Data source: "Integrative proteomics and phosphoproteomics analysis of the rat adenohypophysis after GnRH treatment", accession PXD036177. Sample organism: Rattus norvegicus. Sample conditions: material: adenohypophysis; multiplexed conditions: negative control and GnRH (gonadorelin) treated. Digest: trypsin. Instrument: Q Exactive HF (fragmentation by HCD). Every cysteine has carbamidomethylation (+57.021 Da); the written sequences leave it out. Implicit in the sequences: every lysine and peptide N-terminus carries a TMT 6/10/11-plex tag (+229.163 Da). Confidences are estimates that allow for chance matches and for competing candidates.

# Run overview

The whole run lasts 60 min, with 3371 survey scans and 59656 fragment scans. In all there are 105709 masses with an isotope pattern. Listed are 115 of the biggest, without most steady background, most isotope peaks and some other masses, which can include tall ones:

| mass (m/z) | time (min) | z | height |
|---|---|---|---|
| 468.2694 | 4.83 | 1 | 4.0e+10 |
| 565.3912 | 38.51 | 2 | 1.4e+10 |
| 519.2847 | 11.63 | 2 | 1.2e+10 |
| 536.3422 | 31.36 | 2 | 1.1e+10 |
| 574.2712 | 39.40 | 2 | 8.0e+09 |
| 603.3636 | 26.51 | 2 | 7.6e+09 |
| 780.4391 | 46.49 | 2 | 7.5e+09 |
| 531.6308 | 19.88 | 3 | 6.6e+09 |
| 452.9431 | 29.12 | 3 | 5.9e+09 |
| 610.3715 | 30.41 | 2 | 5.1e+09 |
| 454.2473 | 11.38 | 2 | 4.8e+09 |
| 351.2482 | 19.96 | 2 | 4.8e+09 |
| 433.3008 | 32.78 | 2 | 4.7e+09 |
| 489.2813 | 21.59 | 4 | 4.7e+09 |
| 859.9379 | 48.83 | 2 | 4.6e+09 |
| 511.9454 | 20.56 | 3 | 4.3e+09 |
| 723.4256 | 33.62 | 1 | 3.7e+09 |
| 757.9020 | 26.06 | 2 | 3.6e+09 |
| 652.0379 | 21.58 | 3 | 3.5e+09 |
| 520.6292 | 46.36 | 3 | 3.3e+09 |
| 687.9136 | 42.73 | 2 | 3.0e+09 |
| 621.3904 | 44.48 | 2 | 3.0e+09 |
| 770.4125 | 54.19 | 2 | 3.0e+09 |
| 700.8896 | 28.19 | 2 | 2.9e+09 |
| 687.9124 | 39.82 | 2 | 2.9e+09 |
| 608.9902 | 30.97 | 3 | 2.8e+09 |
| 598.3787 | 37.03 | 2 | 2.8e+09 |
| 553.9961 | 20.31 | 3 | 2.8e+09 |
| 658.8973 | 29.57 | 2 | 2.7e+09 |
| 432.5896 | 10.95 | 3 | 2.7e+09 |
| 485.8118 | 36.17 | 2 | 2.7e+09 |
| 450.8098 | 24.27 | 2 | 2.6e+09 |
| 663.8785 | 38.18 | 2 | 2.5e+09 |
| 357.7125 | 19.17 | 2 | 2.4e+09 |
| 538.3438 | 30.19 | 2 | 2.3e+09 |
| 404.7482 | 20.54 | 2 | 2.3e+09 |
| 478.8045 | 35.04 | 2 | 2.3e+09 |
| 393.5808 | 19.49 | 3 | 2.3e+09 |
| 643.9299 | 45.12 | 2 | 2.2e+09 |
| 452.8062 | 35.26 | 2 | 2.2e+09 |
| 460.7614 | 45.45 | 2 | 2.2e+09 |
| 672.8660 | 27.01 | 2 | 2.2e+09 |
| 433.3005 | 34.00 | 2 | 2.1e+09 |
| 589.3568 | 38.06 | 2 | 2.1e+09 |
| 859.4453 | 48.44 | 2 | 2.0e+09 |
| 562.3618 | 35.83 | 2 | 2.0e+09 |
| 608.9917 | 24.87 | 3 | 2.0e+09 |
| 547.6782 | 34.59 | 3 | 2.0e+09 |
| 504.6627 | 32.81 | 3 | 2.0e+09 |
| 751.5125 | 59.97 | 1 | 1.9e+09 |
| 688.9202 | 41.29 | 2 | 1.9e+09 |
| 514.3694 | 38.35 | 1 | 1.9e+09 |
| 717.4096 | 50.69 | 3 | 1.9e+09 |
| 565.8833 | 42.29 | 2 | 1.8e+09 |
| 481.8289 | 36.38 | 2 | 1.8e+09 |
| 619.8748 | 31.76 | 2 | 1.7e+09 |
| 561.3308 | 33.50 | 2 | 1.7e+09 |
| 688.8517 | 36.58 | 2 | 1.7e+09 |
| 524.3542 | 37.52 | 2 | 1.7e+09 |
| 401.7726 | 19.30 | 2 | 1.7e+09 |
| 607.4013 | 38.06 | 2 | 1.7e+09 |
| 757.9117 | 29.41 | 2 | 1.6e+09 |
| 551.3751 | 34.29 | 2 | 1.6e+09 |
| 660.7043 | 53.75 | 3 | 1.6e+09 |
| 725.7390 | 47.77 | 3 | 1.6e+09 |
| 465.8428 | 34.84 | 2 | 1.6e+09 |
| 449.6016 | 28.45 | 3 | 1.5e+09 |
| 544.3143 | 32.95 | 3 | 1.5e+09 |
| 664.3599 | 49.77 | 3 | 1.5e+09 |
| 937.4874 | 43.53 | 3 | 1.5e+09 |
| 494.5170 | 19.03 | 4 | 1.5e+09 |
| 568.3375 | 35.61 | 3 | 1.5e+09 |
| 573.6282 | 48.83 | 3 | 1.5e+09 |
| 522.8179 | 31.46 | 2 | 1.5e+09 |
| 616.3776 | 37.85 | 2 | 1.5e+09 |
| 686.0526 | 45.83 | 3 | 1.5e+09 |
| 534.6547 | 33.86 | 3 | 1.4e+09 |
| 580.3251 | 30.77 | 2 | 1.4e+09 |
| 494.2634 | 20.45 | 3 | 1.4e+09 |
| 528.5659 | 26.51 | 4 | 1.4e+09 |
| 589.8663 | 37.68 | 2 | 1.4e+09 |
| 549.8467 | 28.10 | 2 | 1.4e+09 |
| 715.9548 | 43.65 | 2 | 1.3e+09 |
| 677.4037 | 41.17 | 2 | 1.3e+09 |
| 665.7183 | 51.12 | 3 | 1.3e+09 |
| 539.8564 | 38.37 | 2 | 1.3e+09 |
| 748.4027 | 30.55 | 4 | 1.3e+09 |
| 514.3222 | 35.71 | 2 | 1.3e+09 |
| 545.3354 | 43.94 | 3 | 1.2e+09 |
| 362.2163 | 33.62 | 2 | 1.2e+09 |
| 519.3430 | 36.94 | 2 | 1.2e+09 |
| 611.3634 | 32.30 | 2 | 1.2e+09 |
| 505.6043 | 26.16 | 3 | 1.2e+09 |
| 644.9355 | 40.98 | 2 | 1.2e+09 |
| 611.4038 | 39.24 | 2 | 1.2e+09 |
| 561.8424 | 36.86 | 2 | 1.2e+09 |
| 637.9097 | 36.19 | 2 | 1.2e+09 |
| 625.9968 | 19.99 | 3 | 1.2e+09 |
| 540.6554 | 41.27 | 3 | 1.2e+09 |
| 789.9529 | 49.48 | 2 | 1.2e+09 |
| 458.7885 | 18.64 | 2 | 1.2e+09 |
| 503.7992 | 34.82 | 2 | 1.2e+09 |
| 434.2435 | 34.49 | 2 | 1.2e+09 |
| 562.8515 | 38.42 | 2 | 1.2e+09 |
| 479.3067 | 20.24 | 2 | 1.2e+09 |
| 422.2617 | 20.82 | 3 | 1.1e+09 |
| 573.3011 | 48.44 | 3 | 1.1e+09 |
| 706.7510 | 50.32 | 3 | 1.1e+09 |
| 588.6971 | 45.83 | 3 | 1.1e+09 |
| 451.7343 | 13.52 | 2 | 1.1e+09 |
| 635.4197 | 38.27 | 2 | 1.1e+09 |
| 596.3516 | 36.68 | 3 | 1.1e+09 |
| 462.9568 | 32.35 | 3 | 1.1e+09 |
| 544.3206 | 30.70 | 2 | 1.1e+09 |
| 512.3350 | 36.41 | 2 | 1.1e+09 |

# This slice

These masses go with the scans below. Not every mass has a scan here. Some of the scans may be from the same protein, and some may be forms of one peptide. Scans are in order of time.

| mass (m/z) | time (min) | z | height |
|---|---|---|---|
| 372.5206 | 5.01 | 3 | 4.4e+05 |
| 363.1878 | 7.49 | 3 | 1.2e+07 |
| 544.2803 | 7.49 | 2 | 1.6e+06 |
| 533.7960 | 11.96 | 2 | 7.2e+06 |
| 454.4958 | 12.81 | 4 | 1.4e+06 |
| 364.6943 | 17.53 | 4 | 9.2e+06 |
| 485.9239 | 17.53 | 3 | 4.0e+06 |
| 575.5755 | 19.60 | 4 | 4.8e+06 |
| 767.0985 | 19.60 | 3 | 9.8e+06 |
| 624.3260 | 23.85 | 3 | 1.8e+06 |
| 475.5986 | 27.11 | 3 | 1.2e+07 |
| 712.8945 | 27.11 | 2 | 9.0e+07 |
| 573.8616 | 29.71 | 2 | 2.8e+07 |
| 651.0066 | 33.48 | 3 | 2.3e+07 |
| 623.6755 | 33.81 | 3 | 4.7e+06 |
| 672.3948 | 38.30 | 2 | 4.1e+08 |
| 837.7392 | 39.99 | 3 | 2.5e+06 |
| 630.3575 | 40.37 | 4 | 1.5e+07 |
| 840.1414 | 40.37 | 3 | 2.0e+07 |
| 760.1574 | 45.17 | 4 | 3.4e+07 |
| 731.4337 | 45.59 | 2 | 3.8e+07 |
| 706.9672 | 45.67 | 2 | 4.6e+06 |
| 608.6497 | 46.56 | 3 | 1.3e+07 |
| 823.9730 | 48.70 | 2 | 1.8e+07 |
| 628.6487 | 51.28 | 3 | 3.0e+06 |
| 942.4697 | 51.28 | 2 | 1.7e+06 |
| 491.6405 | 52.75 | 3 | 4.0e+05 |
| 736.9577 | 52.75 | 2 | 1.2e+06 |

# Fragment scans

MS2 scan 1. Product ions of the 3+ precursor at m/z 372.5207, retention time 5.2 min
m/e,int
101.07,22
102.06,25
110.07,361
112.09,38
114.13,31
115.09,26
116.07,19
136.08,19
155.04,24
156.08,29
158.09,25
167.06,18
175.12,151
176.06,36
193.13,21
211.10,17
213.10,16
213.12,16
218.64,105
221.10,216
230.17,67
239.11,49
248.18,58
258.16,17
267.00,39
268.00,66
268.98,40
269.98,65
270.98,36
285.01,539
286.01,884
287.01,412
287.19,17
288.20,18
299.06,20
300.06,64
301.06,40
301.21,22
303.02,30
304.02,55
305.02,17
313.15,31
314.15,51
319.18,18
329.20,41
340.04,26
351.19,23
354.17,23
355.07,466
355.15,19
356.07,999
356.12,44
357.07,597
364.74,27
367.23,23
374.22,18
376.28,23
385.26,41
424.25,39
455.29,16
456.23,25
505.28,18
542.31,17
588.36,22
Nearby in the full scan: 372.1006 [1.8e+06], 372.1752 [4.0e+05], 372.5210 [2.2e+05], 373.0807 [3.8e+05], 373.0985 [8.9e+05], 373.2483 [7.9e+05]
Identified fragments: none
Peptide candidates: no reliable match

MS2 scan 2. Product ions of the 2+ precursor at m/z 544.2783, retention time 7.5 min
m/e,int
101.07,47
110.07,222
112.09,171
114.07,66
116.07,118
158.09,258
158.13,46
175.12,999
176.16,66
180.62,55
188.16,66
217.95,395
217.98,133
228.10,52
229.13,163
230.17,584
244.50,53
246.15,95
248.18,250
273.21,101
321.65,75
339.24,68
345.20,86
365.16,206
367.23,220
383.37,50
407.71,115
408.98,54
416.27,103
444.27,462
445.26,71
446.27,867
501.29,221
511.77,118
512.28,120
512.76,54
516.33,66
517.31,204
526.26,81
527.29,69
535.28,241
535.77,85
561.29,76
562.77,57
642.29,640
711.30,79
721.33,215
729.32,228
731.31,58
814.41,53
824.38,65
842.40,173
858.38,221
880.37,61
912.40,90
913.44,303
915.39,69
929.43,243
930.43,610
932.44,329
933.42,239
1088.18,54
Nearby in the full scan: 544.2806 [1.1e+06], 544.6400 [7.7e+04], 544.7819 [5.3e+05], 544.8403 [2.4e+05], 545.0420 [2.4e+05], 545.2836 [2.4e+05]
Identified fragments:
mz,ion
175.12,y1 +R
246.15,y2 +A
446.27,y4 +SI
561.29,y5 +D
721.33,y6 +C
367.23,b1 +H
642.29,b3 +CD
729.32,b4 +S
365.16,b4 2+
842.40,b5 +I
913.44,b6 +A
158.09,y1-NH3
229.13,y2-NH3
711.30,b4-H2O
824.38,b5-H2O
339.24,a1
814.41,a5
535.28,prec-H2O 2+
535.77,prec-NH3 2+
110.07,imm(H)
112.09,imm(R-NH3)
230.17,cleaved tag
Peptide candidates:
* HCDSIAR (confidence 0.98)
Source protein: Serine and arginine rich splicing factor 12 (Srsf12, A0A8I6A854)

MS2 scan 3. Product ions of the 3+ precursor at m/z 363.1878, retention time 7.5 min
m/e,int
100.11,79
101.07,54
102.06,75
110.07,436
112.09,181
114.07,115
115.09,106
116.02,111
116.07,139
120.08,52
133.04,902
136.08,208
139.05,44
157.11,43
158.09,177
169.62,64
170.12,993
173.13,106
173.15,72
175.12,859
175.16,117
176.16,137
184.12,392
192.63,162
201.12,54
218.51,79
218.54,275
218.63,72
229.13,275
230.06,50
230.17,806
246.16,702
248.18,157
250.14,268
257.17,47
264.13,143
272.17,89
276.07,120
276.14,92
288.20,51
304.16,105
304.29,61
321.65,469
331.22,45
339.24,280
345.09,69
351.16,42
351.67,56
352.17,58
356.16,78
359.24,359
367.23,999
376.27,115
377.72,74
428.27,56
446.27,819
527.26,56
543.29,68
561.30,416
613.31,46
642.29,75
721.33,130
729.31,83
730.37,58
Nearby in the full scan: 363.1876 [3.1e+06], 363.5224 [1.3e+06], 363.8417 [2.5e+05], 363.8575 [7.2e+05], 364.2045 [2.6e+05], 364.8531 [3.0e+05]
The same neutral mass as scan 2, at another charge and at about the same time. Recurring here: scan 2's b1, b3, b4, y1, y2, y4, y5 and y6.
Identified fragments:
mz,ion
175.12,y1 +R
246.16,y2 +A
359.24,y3 +I
446.27,y4 +S
561.30,y5 +D
721.33,y6 +C
367.23,b1 +H
184.12,b1 2+
527.26,b2 +C
264.13,b2 2+
642.29,b3 +D
321.65,b3 2+
729.31,b4 +S
157.11,y1-H2O
158.09,y1-NH3
229.13,y2-NH3
428.27,y4-H2O
543.29,y5-H2O
352.17,y6-H2O 2+
356.16,b4-H2O 2+
339.24,a1
173.13,SI-CO internal
201.12,SI internal
276.07,CD internal
110.07,imm(H)
112.09,imm(R-NH3)
133.04,imm(C(cam))
230.17,cleaved tag
Peptide candidates:
* HCDSIAR (confidence 0.90)
Source protein: Serine and arginine rich splicing factor 12 (Srsf12, A0A8I6A854)

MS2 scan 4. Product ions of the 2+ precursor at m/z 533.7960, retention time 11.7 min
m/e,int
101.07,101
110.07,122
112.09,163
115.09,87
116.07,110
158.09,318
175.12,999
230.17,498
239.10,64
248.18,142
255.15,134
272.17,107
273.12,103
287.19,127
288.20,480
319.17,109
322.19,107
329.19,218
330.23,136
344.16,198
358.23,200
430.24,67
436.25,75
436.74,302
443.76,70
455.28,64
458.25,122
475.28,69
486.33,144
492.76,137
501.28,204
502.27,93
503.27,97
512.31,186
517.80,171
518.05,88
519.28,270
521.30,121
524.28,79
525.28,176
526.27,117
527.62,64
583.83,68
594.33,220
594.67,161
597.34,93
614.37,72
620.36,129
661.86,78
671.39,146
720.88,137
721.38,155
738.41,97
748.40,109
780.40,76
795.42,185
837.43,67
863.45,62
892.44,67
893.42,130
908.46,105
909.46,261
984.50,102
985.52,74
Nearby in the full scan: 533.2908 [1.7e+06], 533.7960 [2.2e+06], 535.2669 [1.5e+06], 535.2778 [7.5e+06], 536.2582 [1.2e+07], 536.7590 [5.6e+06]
Identified fragments:
mz,ion
175.12,y1 +R
272.17,y2 +P
329.19,y3 +G
780.40,y8
287.19,b1 +G
358.23,b2 +A
455.28,b3 +P
512.31,b4 +G
738.41,b6 +EP
795.42,b7 +G
158.09,y1-NH3
255.15,y2-NH3
330.23,a2
525.28,prec-NH3 2+
112.09,imm(R-NH3)
230.17,cleaved tag
Peptide candidates:
* GAPGEPGPR (confidence 0.95)
Source protein: Collagen type IV alpha 3 chain (Col4a3, A0ABK0LX72)

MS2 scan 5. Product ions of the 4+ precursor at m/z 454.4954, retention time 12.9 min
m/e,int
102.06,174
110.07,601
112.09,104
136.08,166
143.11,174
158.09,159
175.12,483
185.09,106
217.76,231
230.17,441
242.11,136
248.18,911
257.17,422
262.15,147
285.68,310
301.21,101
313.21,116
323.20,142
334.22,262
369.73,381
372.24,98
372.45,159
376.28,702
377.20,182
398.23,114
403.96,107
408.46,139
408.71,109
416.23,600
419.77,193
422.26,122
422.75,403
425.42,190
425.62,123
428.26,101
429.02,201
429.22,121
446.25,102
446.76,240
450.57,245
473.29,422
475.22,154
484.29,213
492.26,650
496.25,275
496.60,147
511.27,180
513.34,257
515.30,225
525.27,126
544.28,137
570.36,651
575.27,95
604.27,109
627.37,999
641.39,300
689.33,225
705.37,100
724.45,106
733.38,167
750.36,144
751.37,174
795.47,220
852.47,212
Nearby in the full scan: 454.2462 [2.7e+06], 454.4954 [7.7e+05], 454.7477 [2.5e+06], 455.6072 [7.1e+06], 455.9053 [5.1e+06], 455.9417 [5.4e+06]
Identified fragments:
mz,ion
175.12,y1 +R
475.22,y4 +GNE
604.27,y5 +E
419.77,b3 2+ +KNH
484.29,b4 2+ +E
323.20,b4 3+
158.09,y1-NH3
102.06,imm(E)
110.07,imm(H)
112.09,imm(R-NH3)
230.17,cleaved tag
Peptide candidates:
* KNHEMLEGNER (confidence 0.90)
Source protein: Isoform Flip of Glutamate receptor 2 (Gria2, P19491-2) (or a close relative)

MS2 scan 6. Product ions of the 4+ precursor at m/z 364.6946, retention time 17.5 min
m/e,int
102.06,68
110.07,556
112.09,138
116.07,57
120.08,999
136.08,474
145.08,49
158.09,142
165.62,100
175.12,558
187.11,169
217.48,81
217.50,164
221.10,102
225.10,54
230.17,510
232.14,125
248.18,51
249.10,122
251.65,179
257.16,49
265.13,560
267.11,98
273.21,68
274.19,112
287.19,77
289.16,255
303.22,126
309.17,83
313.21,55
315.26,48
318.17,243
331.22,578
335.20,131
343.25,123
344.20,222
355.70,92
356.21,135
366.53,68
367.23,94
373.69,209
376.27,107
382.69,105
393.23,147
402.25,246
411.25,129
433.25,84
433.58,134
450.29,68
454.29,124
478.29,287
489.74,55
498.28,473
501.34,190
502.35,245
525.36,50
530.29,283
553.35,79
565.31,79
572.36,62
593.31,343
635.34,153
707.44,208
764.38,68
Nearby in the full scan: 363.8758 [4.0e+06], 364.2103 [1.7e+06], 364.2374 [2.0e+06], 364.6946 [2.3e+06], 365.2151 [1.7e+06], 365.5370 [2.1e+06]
Identified fragments:
mz,ion
175.12,y1 +R
274.19,y2 +V
411.25,y3 +H
498.28,y4 +S
635.34,y5 +H
318.17,y5 2+
764.38,y6 +E
382.69,y6 2+
489.74,y8 2+ +DV
331.22,b1 +T
478.29,b2 +F
593.31,b3 +D
158.09,y1-NH3
257.16,y2-NH3
393.23,y3-H2O
309.17,y5-H2O 2+
373.69,y6-H2O 2+
303.22,a1
450.29,a2
225.10,HS internal
249.10,EH-H2O internal
267.11,EH internal
102.06,imm(E)
110.07,imm(H)
112.09,imm(R-NH3)
120.08,imm(F)
230.17,cleaved tag
Peptide candidates:
* TFDVEHSHVR (confidence 0.99)
Source protein: Ras-related GTP-binding protein B (RragB, Q63487)

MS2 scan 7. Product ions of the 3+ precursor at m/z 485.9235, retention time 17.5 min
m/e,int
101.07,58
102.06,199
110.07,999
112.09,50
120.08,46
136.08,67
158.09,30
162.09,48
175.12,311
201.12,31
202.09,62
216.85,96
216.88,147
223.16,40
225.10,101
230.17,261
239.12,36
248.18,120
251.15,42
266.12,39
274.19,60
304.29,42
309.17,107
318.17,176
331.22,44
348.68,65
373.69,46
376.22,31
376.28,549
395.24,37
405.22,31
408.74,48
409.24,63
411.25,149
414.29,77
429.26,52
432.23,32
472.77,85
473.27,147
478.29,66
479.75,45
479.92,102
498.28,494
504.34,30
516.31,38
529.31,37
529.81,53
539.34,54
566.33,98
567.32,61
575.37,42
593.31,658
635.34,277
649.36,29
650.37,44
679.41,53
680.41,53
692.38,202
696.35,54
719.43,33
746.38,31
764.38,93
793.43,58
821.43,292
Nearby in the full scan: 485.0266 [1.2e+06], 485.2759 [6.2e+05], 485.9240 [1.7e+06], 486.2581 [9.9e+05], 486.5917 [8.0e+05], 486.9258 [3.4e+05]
The same neutral mass as scan 6, at another charge and at about the same time. The peaks in common include that scan's b3, y1, y2, y3, y4, y5, y5 2+ and y6.
Identified fragments:
mz,ion
175.12,y1 +R
274.19,y2 +V
411.25,y3 +H
498.28,y4 +S
635.34,y5 +H
318.17,y5 2+
764.38,y6 +E
432.23,y7 2+ +V
331.22,b1 +T
478.29,b2 +F
593.31,b3 +D
692.38,b4 +V
821.43,b5 +E
479.75,b6 2+ +H
158.09,y1-NH3
309.17,y5-H2O 2+
373.69,y6-H2O 2+
793.43,a5
479.92,prec-H2O 3+
225.10,HS internal
102.06,imm(E)
110.07,imm(H)
112.09,imm(R-NH3)
120.08,imm(F)
230.17,cleaved tag
Peptide candidates:
* TFDVEHSHVR (confidence 0.99)
Source protein: Ras-related GTP-binding protein B (RragB, Q63487)

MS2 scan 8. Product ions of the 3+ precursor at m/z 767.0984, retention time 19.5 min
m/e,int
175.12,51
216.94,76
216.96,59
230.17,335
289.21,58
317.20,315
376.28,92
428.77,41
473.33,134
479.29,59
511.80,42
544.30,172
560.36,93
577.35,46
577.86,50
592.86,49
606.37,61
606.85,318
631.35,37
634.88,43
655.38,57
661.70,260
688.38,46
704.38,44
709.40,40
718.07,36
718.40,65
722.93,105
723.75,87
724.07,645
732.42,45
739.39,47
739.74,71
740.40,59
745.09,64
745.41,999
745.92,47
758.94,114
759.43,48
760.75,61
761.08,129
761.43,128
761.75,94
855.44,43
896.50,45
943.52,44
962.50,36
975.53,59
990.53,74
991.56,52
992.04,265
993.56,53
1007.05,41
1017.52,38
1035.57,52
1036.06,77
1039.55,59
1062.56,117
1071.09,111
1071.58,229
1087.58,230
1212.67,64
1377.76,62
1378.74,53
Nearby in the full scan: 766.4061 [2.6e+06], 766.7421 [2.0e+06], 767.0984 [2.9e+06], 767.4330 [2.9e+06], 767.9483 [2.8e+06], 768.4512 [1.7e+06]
Identified fragments:
mz,ion
376.28,y1 +K
606.37,y3 +TE
990.53,y7
1087.58,y8 +P
544.30,y8 2+
722.93,y9 2+ +K
943.52,y13 2+
992.04,y14 2+ +P
661.70,y14 3+
317.20,b1 +S
855.44,b6
606.85,b7 2+ +K
655.38,b8 2+ +P
732.42,b10 2+ +PG
289.21,a1
761.43,prec-NH3 3+
896.50,PPSQEK internal
230.17,cleaved tag
Peptide candidates:
* SPPSQEKPPGTETEK (confidence 0.99)
Source protein: Transmembrane protein 186 (Tmem186, Q4KLZ1)
Another precursor seems to contribute: SGTGATATVSPK/2 at m/z 767.95, with y2 473.33, y3 560.36, b6 704.38, b9 975.53, b10 1062.56

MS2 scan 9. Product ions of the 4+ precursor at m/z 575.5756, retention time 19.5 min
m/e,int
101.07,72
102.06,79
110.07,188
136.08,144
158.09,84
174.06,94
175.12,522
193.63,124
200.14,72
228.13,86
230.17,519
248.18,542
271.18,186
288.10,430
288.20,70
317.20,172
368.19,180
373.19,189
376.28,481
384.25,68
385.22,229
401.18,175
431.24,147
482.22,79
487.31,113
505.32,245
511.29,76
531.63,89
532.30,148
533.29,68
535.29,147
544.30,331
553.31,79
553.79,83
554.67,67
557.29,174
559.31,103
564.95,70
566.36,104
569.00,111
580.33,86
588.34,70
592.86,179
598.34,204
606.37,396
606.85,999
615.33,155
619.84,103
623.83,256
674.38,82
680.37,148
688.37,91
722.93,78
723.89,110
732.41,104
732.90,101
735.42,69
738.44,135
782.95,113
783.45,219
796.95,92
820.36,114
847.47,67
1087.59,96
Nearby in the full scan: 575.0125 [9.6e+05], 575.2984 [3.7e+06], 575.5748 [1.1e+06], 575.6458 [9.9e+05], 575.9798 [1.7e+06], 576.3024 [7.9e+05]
Same neutral mass as scan 8, at another charge and at about the same time. The peaks in common include scan 8's b1, b7 2+, b10 2+, y1, y3, y8, y8 2+ and y9 2+.
Identified fragments:
mz,ion
376.28,y1 +K
505.32,y2 +E
606.37,y3 +T
735.42,y4 +E
1087.59,y8
544.30,y8 2+
722.93,y9 2+ +K
317.20,b1 +S
598.34,b4 +PPS
606.85,b7 2+ +QEK
732.41,b10 2+ +PPG
782.95,b11 2+ +T
847.47,b12 2+ +E
487.31,y2-H2O
535.29,y8-H2O 2+
580.33,b4-H2O
101.07,imm(Q)
102.06,imm(E)
230.17,cleaved tag
Peptide candidates:
* SPPSQEKPPGTETEK (confidence 0.99)
Source protein: Transmembrane protein 186 (Tmem186, Q4KLZ1)

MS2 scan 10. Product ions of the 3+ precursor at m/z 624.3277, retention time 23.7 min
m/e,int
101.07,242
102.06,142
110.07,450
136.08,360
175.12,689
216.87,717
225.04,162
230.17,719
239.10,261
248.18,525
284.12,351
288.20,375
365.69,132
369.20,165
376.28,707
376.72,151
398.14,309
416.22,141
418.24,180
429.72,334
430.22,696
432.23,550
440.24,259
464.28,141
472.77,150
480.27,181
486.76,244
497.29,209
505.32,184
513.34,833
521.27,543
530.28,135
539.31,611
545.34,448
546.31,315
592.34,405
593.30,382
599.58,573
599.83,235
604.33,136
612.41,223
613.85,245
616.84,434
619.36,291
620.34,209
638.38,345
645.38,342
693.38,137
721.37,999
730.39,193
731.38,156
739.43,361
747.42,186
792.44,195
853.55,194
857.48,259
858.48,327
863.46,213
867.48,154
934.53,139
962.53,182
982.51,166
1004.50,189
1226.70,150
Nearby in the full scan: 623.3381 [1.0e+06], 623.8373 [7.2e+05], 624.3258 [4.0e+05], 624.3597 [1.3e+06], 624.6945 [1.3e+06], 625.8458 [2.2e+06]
Identified fragments:
mz,ion
175.12,y1 +R
369.20,y3 +GH
440.24,y4 +A
539.31,y5 +V
638.38,y6 +V
739.43,y7 +T
867.48,y8 +Q
982.51,y9 +D
464.28,b2 +FS
592.34,b3 +Q
721.37,b4 +E
1004.50,b7 +PAD
693.38,a4
284.12,PAD internal
101.07,imm(Q)
102.06,imm(E)
110.07,imm(H)
230.17,cleaved tag
Peptide candidates:
* FSQEPADQTVVAGHR (confidence 0.99)
Source protein: Kin of IRRE-like protein 1 (Kirrel1, Q6X936)

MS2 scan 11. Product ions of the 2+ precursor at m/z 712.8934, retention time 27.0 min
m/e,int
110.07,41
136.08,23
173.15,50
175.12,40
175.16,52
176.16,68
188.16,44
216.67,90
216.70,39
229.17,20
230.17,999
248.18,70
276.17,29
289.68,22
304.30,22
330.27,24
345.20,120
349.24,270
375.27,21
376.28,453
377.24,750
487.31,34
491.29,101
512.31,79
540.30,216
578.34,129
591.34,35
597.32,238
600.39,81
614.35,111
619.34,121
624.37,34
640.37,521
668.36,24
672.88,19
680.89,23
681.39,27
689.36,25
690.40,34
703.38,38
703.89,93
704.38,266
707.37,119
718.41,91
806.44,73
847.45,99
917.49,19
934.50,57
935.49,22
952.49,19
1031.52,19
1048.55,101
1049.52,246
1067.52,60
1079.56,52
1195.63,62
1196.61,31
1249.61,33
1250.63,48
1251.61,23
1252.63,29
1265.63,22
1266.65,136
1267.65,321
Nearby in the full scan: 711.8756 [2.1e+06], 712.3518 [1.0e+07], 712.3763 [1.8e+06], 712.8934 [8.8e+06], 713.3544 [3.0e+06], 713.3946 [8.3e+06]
Identified fragments:
mz,ion
376.28,y1 +K
578.34,y3 +SD
707.37,y4 +E
806.44,y5 +V
1048.55,y7 +NQ
377.24,b1 +F
491.29,b2 +N
619.34,b3 +Q
718.41,b4 +V
847.45,b5 +E
1049.52,b7 +SD
689.36,y4-H2O
917.49,y6-NH3
1031.52,y7-NH3
349.24,a1
591.34,a3
703.89,prec-H2O 2+
704.38,prec-NH3 2+
230.17,cleaved tag
Peptide candidates:
* FNQVESDK (confidence 0.99)
Source protein: Polypeptide N-acetylgalactosaminyltransferase (Galnt2, D3ZFD2)

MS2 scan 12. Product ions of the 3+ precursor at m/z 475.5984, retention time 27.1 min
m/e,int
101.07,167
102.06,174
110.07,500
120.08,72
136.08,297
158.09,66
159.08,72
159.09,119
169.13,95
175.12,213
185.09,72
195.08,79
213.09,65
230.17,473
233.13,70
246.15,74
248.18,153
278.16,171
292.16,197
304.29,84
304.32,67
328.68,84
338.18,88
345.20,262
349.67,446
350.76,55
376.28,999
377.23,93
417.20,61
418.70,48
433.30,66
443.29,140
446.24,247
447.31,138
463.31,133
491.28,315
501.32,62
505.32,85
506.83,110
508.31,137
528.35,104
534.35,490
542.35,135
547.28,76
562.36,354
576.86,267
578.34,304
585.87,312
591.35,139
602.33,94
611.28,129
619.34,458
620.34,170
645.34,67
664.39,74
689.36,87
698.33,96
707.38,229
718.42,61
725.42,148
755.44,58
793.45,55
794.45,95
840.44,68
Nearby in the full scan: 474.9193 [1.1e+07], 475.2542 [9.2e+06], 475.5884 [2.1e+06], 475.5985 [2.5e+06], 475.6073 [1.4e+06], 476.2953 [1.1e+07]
The same neutral mass as scan 11, at another charge and at about the same time. Shared peaks include scan 11's b1, b2, b3, b4, y1, y3 and y4.
Identified fragments:
mz,ion
376.28,y1 +K
578.34,y3 +SD
707.38,y4 +E
377.23,b1 +F
491.28,b2 +N
619.34,b3 +Q
718.42,b4 +V
689.36,y4-H2O
591.35,a3
101.07,imm(Q)
102.06,imm(E)
120.08,imm(F)
230.17,cleaved tag
Peptide candidates:
* FNQVESDK (confidence 0.98)
Source protein: Polypeptide N-acetylgalactosaminyltransferase (Galnt2, D3ZFD2)

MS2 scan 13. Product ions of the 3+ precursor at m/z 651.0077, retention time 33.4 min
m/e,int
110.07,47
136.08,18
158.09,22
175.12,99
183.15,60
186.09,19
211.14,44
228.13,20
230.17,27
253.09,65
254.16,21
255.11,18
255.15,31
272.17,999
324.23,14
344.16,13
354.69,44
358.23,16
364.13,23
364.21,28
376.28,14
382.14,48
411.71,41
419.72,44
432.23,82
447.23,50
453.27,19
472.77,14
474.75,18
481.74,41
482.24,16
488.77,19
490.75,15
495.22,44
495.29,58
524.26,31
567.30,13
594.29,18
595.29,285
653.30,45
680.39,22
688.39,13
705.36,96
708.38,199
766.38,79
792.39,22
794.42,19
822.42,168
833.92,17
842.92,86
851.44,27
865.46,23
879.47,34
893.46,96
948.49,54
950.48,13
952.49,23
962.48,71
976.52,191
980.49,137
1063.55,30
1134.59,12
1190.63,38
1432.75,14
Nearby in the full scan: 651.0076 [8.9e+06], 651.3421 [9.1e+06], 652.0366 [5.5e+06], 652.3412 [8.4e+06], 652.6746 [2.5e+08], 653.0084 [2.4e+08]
Identified fragments:
mz,ion
175.12,y1 +R
794.42,y8
851.44,y9 +G
948.49,y10 +P
474.75,y10 2+
358.23,b1 +Q
495.29,b2 +H
158.09,y1-NH3
419.72,b5-H2O 2+
110.07,imm(H)
136.08,imm(Y)
230.17,cleaved tag
Peptide candidates:
* QHPYTFPGGSGTVFAR (confidence 0.90)
Source protein: Polypeptide N-acetylgalactosaminyltransferase (Galnt2, D3ZFD2)

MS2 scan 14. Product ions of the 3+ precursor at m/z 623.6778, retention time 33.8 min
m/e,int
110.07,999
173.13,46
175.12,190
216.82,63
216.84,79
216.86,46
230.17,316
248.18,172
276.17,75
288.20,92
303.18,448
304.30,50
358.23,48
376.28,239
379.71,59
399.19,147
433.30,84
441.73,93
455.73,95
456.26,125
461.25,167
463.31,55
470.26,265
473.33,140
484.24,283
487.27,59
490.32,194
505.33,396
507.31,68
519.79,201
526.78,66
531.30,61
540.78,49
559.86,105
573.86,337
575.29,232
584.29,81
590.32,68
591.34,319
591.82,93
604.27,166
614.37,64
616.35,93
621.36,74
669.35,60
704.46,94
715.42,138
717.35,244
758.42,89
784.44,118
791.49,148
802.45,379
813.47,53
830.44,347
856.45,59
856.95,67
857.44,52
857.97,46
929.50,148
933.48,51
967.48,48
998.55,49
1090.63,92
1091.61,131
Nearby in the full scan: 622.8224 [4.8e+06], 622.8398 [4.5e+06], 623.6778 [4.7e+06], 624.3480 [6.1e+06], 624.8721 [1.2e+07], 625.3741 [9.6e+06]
Identified fragments:
mz,ion
175.12,y1 +R
303.18,y2 +Q
604.27,y5 +GED
717.35,y6 +I
830.44,y7 +I
929.50,y8 +V
616.35,b4
715.42,b5 +V
802.45,b6 +S
470.26,b7 2+ +H
519.79,b8 2+ +V
784.44,b6-H2O
461.25,b7-H2O 2+
110.07,imm(H)
230.17,cleaved tag
Peptide candidates:
* LSEGVSHVIIGEDQR as its M+1 isotope (confidence 0.99)
Source protein: DNA ligase (Lig4, A6IWS2)

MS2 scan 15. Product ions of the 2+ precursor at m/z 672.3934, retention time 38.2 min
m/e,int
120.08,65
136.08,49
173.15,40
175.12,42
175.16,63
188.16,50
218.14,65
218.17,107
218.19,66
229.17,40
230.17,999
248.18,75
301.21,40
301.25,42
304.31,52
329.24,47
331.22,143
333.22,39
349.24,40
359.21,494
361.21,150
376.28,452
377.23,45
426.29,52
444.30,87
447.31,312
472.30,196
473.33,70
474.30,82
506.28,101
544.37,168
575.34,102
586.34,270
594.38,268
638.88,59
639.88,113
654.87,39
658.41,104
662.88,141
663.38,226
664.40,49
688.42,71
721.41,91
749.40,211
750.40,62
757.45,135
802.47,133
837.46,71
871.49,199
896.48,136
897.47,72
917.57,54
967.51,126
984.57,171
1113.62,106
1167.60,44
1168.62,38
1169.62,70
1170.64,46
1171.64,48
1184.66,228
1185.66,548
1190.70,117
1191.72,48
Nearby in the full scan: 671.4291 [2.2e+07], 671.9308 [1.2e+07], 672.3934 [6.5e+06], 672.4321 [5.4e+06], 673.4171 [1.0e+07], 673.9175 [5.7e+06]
Identified fragments:
mz,ion
376.28,y1 +K
447.31,y2 +A
594.38,y3 +F
757.45,y4 +Y
871.49,y5 +N
984.57,y6 +L
359.21,b1 +E
472.30,b2 +L
586.34,b3 +N
749.40,b4 +Y
896.48,b5 +F
967.51,b6 +A
331.22,a1
444.30,a2
721.41,a4
663.38,prec-NH3 2+
120.08,imm(F)
136.08,imm(Y)
230.17,cleaved tag
Peptide candidates:
* ELNYFAK as its M+1 isotope (confidence 0.90)
Source protein: Phosphoglycerate kinase 1 (Pgk1, P16617)

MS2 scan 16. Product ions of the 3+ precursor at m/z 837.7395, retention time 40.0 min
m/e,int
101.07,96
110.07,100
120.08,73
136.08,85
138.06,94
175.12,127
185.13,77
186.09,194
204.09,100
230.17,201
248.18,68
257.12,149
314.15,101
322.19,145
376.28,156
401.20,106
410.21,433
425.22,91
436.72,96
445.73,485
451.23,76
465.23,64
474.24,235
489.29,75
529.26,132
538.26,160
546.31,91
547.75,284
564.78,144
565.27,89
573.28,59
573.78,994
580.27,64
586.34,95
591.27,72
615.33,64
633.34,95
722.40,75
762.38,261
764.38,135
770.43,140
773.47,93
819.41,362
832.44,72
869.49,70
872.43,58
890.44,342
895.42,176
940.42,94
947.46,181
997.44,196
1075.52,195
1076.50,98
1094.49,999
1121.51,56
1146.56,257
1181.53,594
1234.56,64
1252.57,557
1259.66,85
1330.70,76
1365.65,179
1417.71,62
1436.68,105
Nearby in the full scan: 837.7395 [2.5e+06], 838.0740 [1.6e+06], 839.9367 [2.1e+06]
Identified fragments:
mz,ion
175.12,y1 +R
322.19,y2 +F
451.23,y3 +E
580.27,y4 +E
940.42,y7 +SCL
997.44,y8 +G
1094.49,y9 +P
547.75,y9 2+
1181.53,y10 +S
591.27,y10 2+
1252.57,y11 +A
1365.65,y12 +L
1436.68,y13 +A
489.29,b3 +TSA
546.31,b4 +G
633.34,b5 +S
762.38,b6 +E
819.41,b7 +G
890.44,b8 +A
947.46,b9 +G
1075.52,b10 +Q
1146.56,b11 +A
1259.66,b12 +L
1330.70,b13 +A
1417.71,b14 +S
1076.50,y9-H2O
1234.56,y11-H2O
615.33,b5-H2O
872.43,b8-H2O
185.13,AL internal
186.09,GQ internal
257.12,AGQ internal
314.15,GAGQ internal
101.07,imm(Q)
120.08,imm(F)
230.17,cleaved tag
Peptide candidates:
* TSAGSEGAGQALASPGSCLEEFR (confidence 0.99)
Source protein: Collagen type IV alpha 3 chain (Col4a3, A0ABK0LX72)

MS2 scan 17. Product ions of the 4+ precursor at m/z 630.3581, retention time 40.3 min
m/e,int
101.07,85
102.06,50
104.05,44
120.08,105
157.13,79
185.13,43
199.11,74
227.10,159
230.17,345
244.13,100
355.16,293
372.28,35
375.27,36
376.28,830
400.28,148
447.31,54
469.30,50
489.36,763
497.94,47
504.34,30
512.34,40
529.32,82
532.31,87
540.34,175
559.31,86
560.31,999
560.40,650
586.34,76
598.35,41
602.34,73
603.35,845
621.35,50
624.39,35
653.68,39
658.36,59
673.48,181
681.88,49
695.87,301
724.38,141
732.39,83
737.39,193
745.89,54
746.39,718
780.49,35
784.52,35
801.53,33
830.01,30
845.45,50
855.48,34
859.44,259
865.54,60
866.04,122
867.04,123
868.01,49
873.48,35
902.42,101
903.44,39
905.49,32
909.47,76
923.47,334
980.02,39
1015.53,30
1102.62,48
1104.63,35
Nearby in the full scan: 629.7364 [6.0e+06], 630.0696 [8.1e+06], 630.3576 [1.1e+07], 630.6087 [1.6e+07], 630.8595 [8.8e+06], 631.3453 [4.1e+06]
Identified fragments:
mz,ion
376.28,y1 +K
489.36,y2 +I
560.40,y3 +A
673.48,y4 +L
801.53,y5 +Q
400.28,b2 +AV
529.32,b3 +E
658.36,b4 +E
902.42,b6 +ED
695.87,b8 2+ +KM
746.39,b9 2+ +T
859.44,b11 2+ +PE
923.47,b12 2+ +Q
980.02,b13 2+ +L
1015.53,b14 2+ +A
784.52,y5-NH3
621.35,b7-H2O 2+
737.39,b9-H2O 2+
372.28,a2
157.13,LA-CO internal
185.13,LA internal
199.11,TP internal
227.10,PE internal
355.16,PEQ internal
101.07,imm(Q)
102.06,imm(E)
104.05,imm(M)
230.17,cleaved tag
Peptide candidates:
* AVEEEDKMTPEQLAIK (confidence 0.99)
Source protein: Proteasome (Prosome, macropain) 26S subunit, non-ATPase, 14 (Psmd14, A0A0G2JZJ1)

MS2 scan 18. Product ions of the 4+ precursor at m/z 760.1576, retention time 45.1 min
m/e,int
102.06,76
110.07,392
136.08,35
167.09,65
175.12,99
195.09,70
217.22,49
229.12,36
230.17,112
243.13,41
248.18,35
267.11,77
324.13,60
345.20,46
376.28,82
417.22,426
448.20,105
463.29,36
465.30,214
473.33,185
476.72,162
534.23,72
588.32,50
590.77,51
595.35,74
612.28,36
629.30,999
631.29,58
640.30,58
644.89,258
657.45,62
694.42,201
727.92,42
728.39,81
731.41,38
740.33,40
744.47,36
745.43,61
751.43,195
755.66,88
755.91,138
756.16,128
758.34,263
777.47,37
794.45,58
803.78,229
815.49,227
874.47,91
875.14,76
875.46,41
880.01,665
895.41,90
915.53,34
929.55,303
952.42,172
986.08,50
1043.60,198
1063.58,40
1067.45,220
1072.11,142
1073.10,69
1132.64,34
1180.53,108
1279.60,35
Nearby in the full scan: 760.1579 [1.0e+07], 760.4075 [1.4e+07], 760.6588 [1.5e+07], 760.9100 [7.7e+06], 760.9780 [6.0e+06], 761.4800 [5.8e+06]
Identified fragments:
mz,ion
175.12,y1 +R
417.22,y4 +GGQ
629.30,y6 +PD
758.34,y7 +E
895.41,y8 +H
448.20,y8 2+
952.42,y9 +G
476.72,y9 2+
1067.45,y10 +D
534.23,y10 2+
1180.53,y11 +L
590.77,y11 2+
1279.60,y12 +V
640.30,y12 2+
345.20,b1 +D
465.30,b4 2+ +VQK
595.35,b6 2+ +PY
644.89,b7 2+ +V
694.42,b8 2+ +V
815.49,b10 2+ +EL
880.01,b11 2+ +E
929.55,b12 2+ +V
986.08,b13 2+ +L
1043.60,b14 2+ +D
1072.11,b15 2+ +G
803.78,b17 3+ +HE
874.47,b19 3+ +PD
612.28,y6-NH3
740.33,y7-H2O
631.29,y12-H2O 2+
755.66,prec-H2O 4+
755.91,prec-NH3 4+
167.09,GH-CO internal
195.09,GH internal
229.12,VE internal
243.13,EL internal
267.11,HE internal
324.13,GHE internal
102.06,imm(E)
110.07,imm(H)
136.08,imm(Y)
230.17,cleaved tag
756.16,prec-NH3 4+ isotope
Peptide candidates:
* DVQKPYVVELEVLDGHEPDGGQR (confidence 0.99)
Source protein: Acyl-coenzyme A thioesterase 2, mitochondrial (Acot2, O55171)

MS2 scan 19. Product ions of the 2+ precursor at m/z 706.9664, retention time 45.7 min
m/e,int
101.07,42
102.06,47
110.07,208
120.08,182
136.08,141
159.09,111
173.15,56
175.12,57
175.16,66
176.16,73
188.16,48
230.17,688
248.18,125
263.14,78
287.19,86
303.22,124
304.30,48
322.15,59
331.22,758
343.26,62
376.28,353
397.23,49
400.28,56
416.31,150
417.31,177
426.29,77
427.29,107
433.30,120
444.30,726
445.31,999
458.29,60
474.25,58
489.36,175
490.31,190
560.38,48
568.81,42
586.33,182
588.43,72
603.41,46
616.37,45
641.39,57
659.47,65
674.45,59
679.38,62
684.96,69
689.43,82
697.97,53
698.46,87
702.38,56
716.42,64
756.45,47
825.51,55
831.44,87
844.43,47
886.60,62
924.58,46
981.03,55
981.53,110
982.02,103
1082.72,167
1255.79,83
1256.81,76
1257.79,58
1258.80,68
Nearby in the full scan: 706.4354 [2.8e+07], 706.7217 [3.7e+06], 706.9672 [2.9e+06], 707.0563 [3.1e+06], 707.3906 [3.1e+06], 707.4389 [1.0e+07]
Identified fragments:
mz,ion
376.28,y1 +K
489.36,y2 +L
588.43,y3 +V
659.47,y4 +A
886.60,y6 +NL
1082.72,y8 +PV
331.22,b1 +T
641.39,b4 +PVN
825.51,b6 +LA
924.58,b7 +V
303.22,a1
400.28,a2
697.97,prec-H2O 2+
698.46,prec-NH3 2+
230.17,cleaved tag
Peptide candidates:
* TPVNLAVLK (confidence 0.99)
Source protein: Isoform Flip of Glutamate receptor 2 (Gria2, P19491-2) (or a close relative)

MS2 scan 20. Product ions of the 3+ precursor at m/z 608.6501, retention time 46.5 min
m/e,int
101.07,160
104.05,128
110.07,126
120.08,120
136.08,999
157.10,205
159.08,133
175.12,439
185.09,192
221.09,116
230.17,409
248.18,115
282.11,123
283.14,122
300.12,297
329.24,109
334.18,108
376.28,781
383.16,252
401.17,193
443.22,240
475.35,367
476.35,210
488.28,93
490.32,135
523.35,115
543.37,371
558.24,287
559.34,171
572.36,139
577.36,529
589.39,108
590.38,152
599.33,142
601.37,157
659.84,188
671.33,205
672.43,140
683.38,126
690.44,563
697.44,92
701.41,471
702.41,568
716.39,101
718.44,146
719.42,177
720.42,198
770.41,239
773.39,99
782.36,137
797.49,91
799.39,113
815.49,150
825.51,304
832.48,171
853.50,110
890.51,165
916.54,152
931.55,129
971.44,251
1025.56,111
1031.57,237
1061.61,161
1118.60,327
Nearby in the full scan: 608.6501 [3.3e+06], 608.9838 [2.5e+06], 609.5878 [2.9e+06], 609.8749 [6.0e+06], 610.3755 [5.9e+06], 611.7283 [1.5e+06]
Identified fragments:
mz,ion
175.12,y1 +R
443.22,y3 +MH
558.24,y4 +D
671.33,y5 +L
799.39,y6 +Q
971.44,y8 +GD
490.32,b2 +FL
577.36,b3 +S
690.44,b4 +L
853.50,b5 +Y
1025.56,b7 +GD
782.36,y6-NH3
559.34,b3-H2O
672.43,b4-H2O
825.51,a5
334.18,LYG internal
101.07,imm(Q)
104.05,imm(M)
110.07,imm(H)
120.08,imm(F)
136.08,imm(Y)
230.17,cleaved tag
Peptide candidates:
* FLSLYGDQLDMHR (confidence 0.99)
Source protein: Isochorismatase domain-containing protein 1 (Isoc1, F2Z3T7)

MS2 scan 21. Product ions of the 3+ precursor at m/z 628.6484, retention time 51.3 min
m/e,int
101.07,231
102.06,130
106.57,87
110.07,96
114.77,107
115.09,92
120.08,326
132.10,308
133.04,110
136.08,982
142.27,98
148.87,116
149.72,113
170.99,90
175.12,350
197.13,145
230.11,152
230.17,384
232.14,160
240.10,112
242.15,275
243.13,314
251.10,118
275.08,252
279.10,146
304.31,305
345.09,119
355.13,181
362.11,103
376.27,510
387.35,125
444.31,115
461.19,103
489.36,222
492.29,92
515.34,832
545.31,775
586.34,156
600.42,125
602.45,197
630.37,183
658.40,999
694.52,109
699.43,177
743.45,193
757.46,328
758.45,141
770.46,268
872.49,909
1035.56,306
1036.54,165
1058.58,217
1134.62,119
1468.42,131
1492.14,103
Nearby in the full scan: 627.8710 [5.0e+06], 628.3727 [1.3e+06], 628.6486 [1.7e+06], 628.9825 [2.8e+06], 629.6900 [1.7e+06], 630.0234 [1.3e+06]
Identified fragments:
mz,ion
132.10,y1 +L
545.31,b3 +VTD
658.40,b4 +L
757.46,b5 +V
872.49,b6 +D
1035.56,b7 +Y
1134.62,b8 +V
242.15,y2-H2O
243.13,y2-NH3
362.11,CNS internal
101.07,imm(Q)
102.06,imm(E)
133.04,imm(C(cam))
136.08,imm(Y)
230.17,cleaved tag
Peptide candidates:
* VTDLVDYVCNSEQL (confidence 0.99)
Source protein: Remodeling and spacing factor 1 (Rsf1, D3ZGQ8)

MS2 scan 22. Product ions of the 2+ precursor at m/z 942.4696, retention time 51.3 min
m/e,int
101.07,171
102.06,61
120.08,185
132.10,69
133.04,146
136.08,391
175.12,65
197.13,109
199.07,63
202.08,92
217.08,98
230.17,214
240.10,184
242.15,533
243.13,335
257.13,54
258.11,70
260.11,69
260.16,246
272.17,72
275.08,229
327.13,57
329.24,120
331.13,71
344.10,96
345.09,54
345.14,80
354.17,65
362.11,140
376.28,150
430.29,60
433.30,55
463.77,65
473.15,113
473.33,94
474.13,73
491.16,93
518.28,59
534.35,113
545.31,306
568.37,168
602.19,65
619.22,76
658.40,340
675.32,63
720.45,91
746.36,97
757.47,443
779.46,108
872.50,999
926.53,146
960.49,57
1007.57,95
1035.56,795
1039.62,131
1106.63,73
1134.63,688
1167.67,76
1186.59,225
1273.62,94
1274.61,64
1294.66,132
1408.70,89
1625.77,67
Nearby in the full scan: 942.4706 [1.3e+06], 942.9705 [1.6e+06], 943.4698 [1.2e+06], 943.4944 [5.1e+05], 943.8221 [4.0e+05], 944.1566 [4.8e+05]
Same neutral mass as scan 21, at another charge and at about the same time. Recurring here: scan 21's b3, b4, b5, b6, b7, b8 and y1.
Identified fragments:
mz,ion
132.10,y1 +L
260.16,y2 +Q
329.24,b1 +V
430.29,b2 +T
545.31,b3 +D
658.40,b4 +L
757.47,b5 +V
872.50,b6 +D
1035.56,b7 +Y
1134.63,b8 +V
1294.66,b9 +C
1408.70,b10 +N
242.15,y2-H2O
243.13,y2-NH3
1007.57,a7
1106.63,a8
199.07,TD-H2O internal
202.08,NS internal
217.08,TD internal
240.10,EQ-H2O internal
258.11,EQ internal
260.11,VC internal
275.08,CN internal
327.13,SEQ-H2O internal
331.13,NSE internal
344.10,CNS-H2O internal
345.14,SEQ internal
362.11,CNS internal
491.16,CNSE internal
101.07,imm(Q)
102.06,imm(E)
133.04,imm(C(cam))
136.08,imm(Y)
230.17,cleaved tag
Peptide candidates:
* VTDLVDYVCNSEQL (confidence 0.99)
Source protein: Remodeling and spacing factor 1 (Rsf1, D3ZGQ8)

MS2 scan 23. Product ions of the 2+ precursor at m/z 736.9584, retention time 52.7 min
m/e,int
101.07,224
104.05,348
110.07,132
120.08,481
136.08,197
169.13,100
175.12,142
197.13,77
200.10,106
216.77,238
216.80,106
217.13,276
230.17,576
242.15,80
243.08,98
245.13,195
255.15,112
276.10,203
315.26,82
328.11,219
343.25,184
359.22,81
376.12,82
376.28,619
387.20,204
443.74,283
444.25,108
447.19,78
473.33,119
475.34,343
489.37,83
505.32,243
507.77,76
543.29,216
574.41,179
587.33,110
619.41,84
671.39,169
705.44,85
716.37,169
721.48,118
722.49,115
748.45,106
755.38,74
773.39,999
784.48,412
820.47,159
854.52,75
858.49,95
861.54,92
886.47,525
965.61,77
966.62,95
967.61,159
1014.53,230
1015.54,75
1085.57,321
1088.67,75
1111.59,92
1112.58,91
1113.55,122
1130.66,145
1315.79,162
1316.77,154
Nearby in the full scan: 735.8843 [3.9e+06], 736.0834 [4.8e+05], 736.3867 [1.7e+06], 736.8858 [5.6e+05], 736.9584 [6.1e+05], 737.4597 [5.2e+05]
Identified fragments:
mz,ion
175.12,y1 +R
854.52,y7
967.61,y8 +I
343.25,b1 +L
619.41,b3 +YI
748.45,b4 +E
861.54,b5 +L
1088.67,b7 +LN
255.15,y2-NH3
315.26,a1
136.08,imm(Y)
230.17,cleaved tag
Peptide candidates:
* LYIELLNLPR (confidence 0.90)
Source protein: DNA ligase (Lig4, A6IWS2)

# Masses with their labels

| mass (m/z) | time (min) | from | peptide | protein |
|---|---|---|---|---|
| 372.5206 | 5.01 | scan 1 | unknown | - |
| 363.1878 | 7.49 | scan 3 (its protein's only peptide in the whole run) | HCDSIAR | Srsf12 (rests on one peptide) |
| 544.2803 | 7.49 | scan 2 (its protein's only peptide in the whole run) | HCDSIAR | Srsf12 (rests on one peptide) |
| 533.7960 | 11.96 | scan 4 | GAPGEPGPR | Col4a3 |
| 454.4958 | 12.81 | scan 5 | KNHEMLEGNER | Gria2 (or a close relative) |
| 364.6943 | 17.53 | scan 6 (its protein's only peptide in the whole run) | TFDVEHSHVR | RragB (rests on one peptide) |
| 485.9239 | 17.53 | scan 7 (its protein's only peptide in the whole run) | TFDVEHSHVR | RragB (rests on one peptide) |
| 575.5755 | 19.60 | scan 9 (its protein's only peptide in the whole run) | SPPSQEKPPGTETEK | Tmem186 (rests on one peptide) |
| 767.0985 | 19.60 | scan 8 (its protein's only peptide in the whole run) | SPPSQEKPPGTETEK | Tmem186 (rests on one peptide) |
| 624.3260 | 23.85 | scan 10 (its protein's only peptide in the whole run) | FSQEPADQTVVAGHR | Kirrel1 (rests on one peptide) |
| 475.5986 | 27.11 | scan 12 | FNQVESDK | Galnt2 |
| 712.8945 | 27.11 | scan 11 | FNQVESDK | Galnt2 |
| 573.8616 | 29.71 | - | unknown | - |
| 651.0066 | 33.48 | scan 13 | QHPYTFPGGSGTVFAR | Galnt2 |
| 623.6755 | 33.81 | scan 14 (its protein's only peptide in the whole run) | LSEGVSHVIIGEDQR as its M+1 isotope | Lig4 (rests on one peptide) |
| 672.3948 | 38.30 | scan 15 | ELNYFAK as its M+1 isotope | Pgk1 |
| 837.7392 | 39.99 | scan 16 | TSAGSEGAGQALASPGSCLEEFR | Col4a3 |
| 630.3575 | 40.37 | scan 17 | AVEEEDKMTPEQLAIK | Psmd14 |
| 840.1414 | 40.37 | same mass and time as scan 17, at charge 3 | AVEEEDKMTPEQLAIK | Psmd14 |
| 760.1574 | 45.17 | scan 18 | DVQKPYVVELEVLDGHEPDGGQR | Acot2 |
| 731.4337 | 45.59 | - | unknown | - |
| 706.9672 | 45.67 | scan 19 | TPVNLAVLK | Gria2 (or a close relative) |
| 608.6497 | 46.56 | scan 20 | FLSLYGDQLDMHR | Isoc1 |
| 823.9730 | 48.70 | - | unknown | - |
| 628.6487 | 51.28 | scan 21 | VTDLVDYVCNSEQL | Rsf1 |
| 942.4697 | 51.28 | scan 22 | VTDLVDYVCNSEQL | Rsf1 |
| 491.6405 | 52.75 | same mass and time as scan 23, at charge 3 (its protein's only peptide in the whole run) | LYIELLNLPR | Lig4 (rests on one peptide) |
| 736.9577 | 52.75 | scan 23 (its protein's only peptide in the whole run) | LYIELLNLPR | Lig4 (rests on one peptide) |

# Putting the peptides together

- Scans 4 and 16: 2 peptides of Collagen type IV alpha 3 chain (Col4a3, A0ABK0LX72). These scans cover residues 288-296 and 1588-1610 of its 1671 residues.
- Scans 5 and 19: 2 peptides of Isoform Flip of Glutamate receptor 2 (Gria2, P19491-2). These scans cover residues 431-441 and 765-773 of its 883 residues. Each could also come from a close relative.
- Scans 11, 12 and 13: 2 peptides of Polypeptide N-acetylgalactosaminyltransferase (Galnt2, D3ZFD2). These scans cover residues 181-188 and 441-456 of its 648 residues.
- Scans 14 and 23: 2 peptides of DNA ligase (Lig4, A6IWS2). These scans cover residues 92-101 and 856-870 of its 911 residues.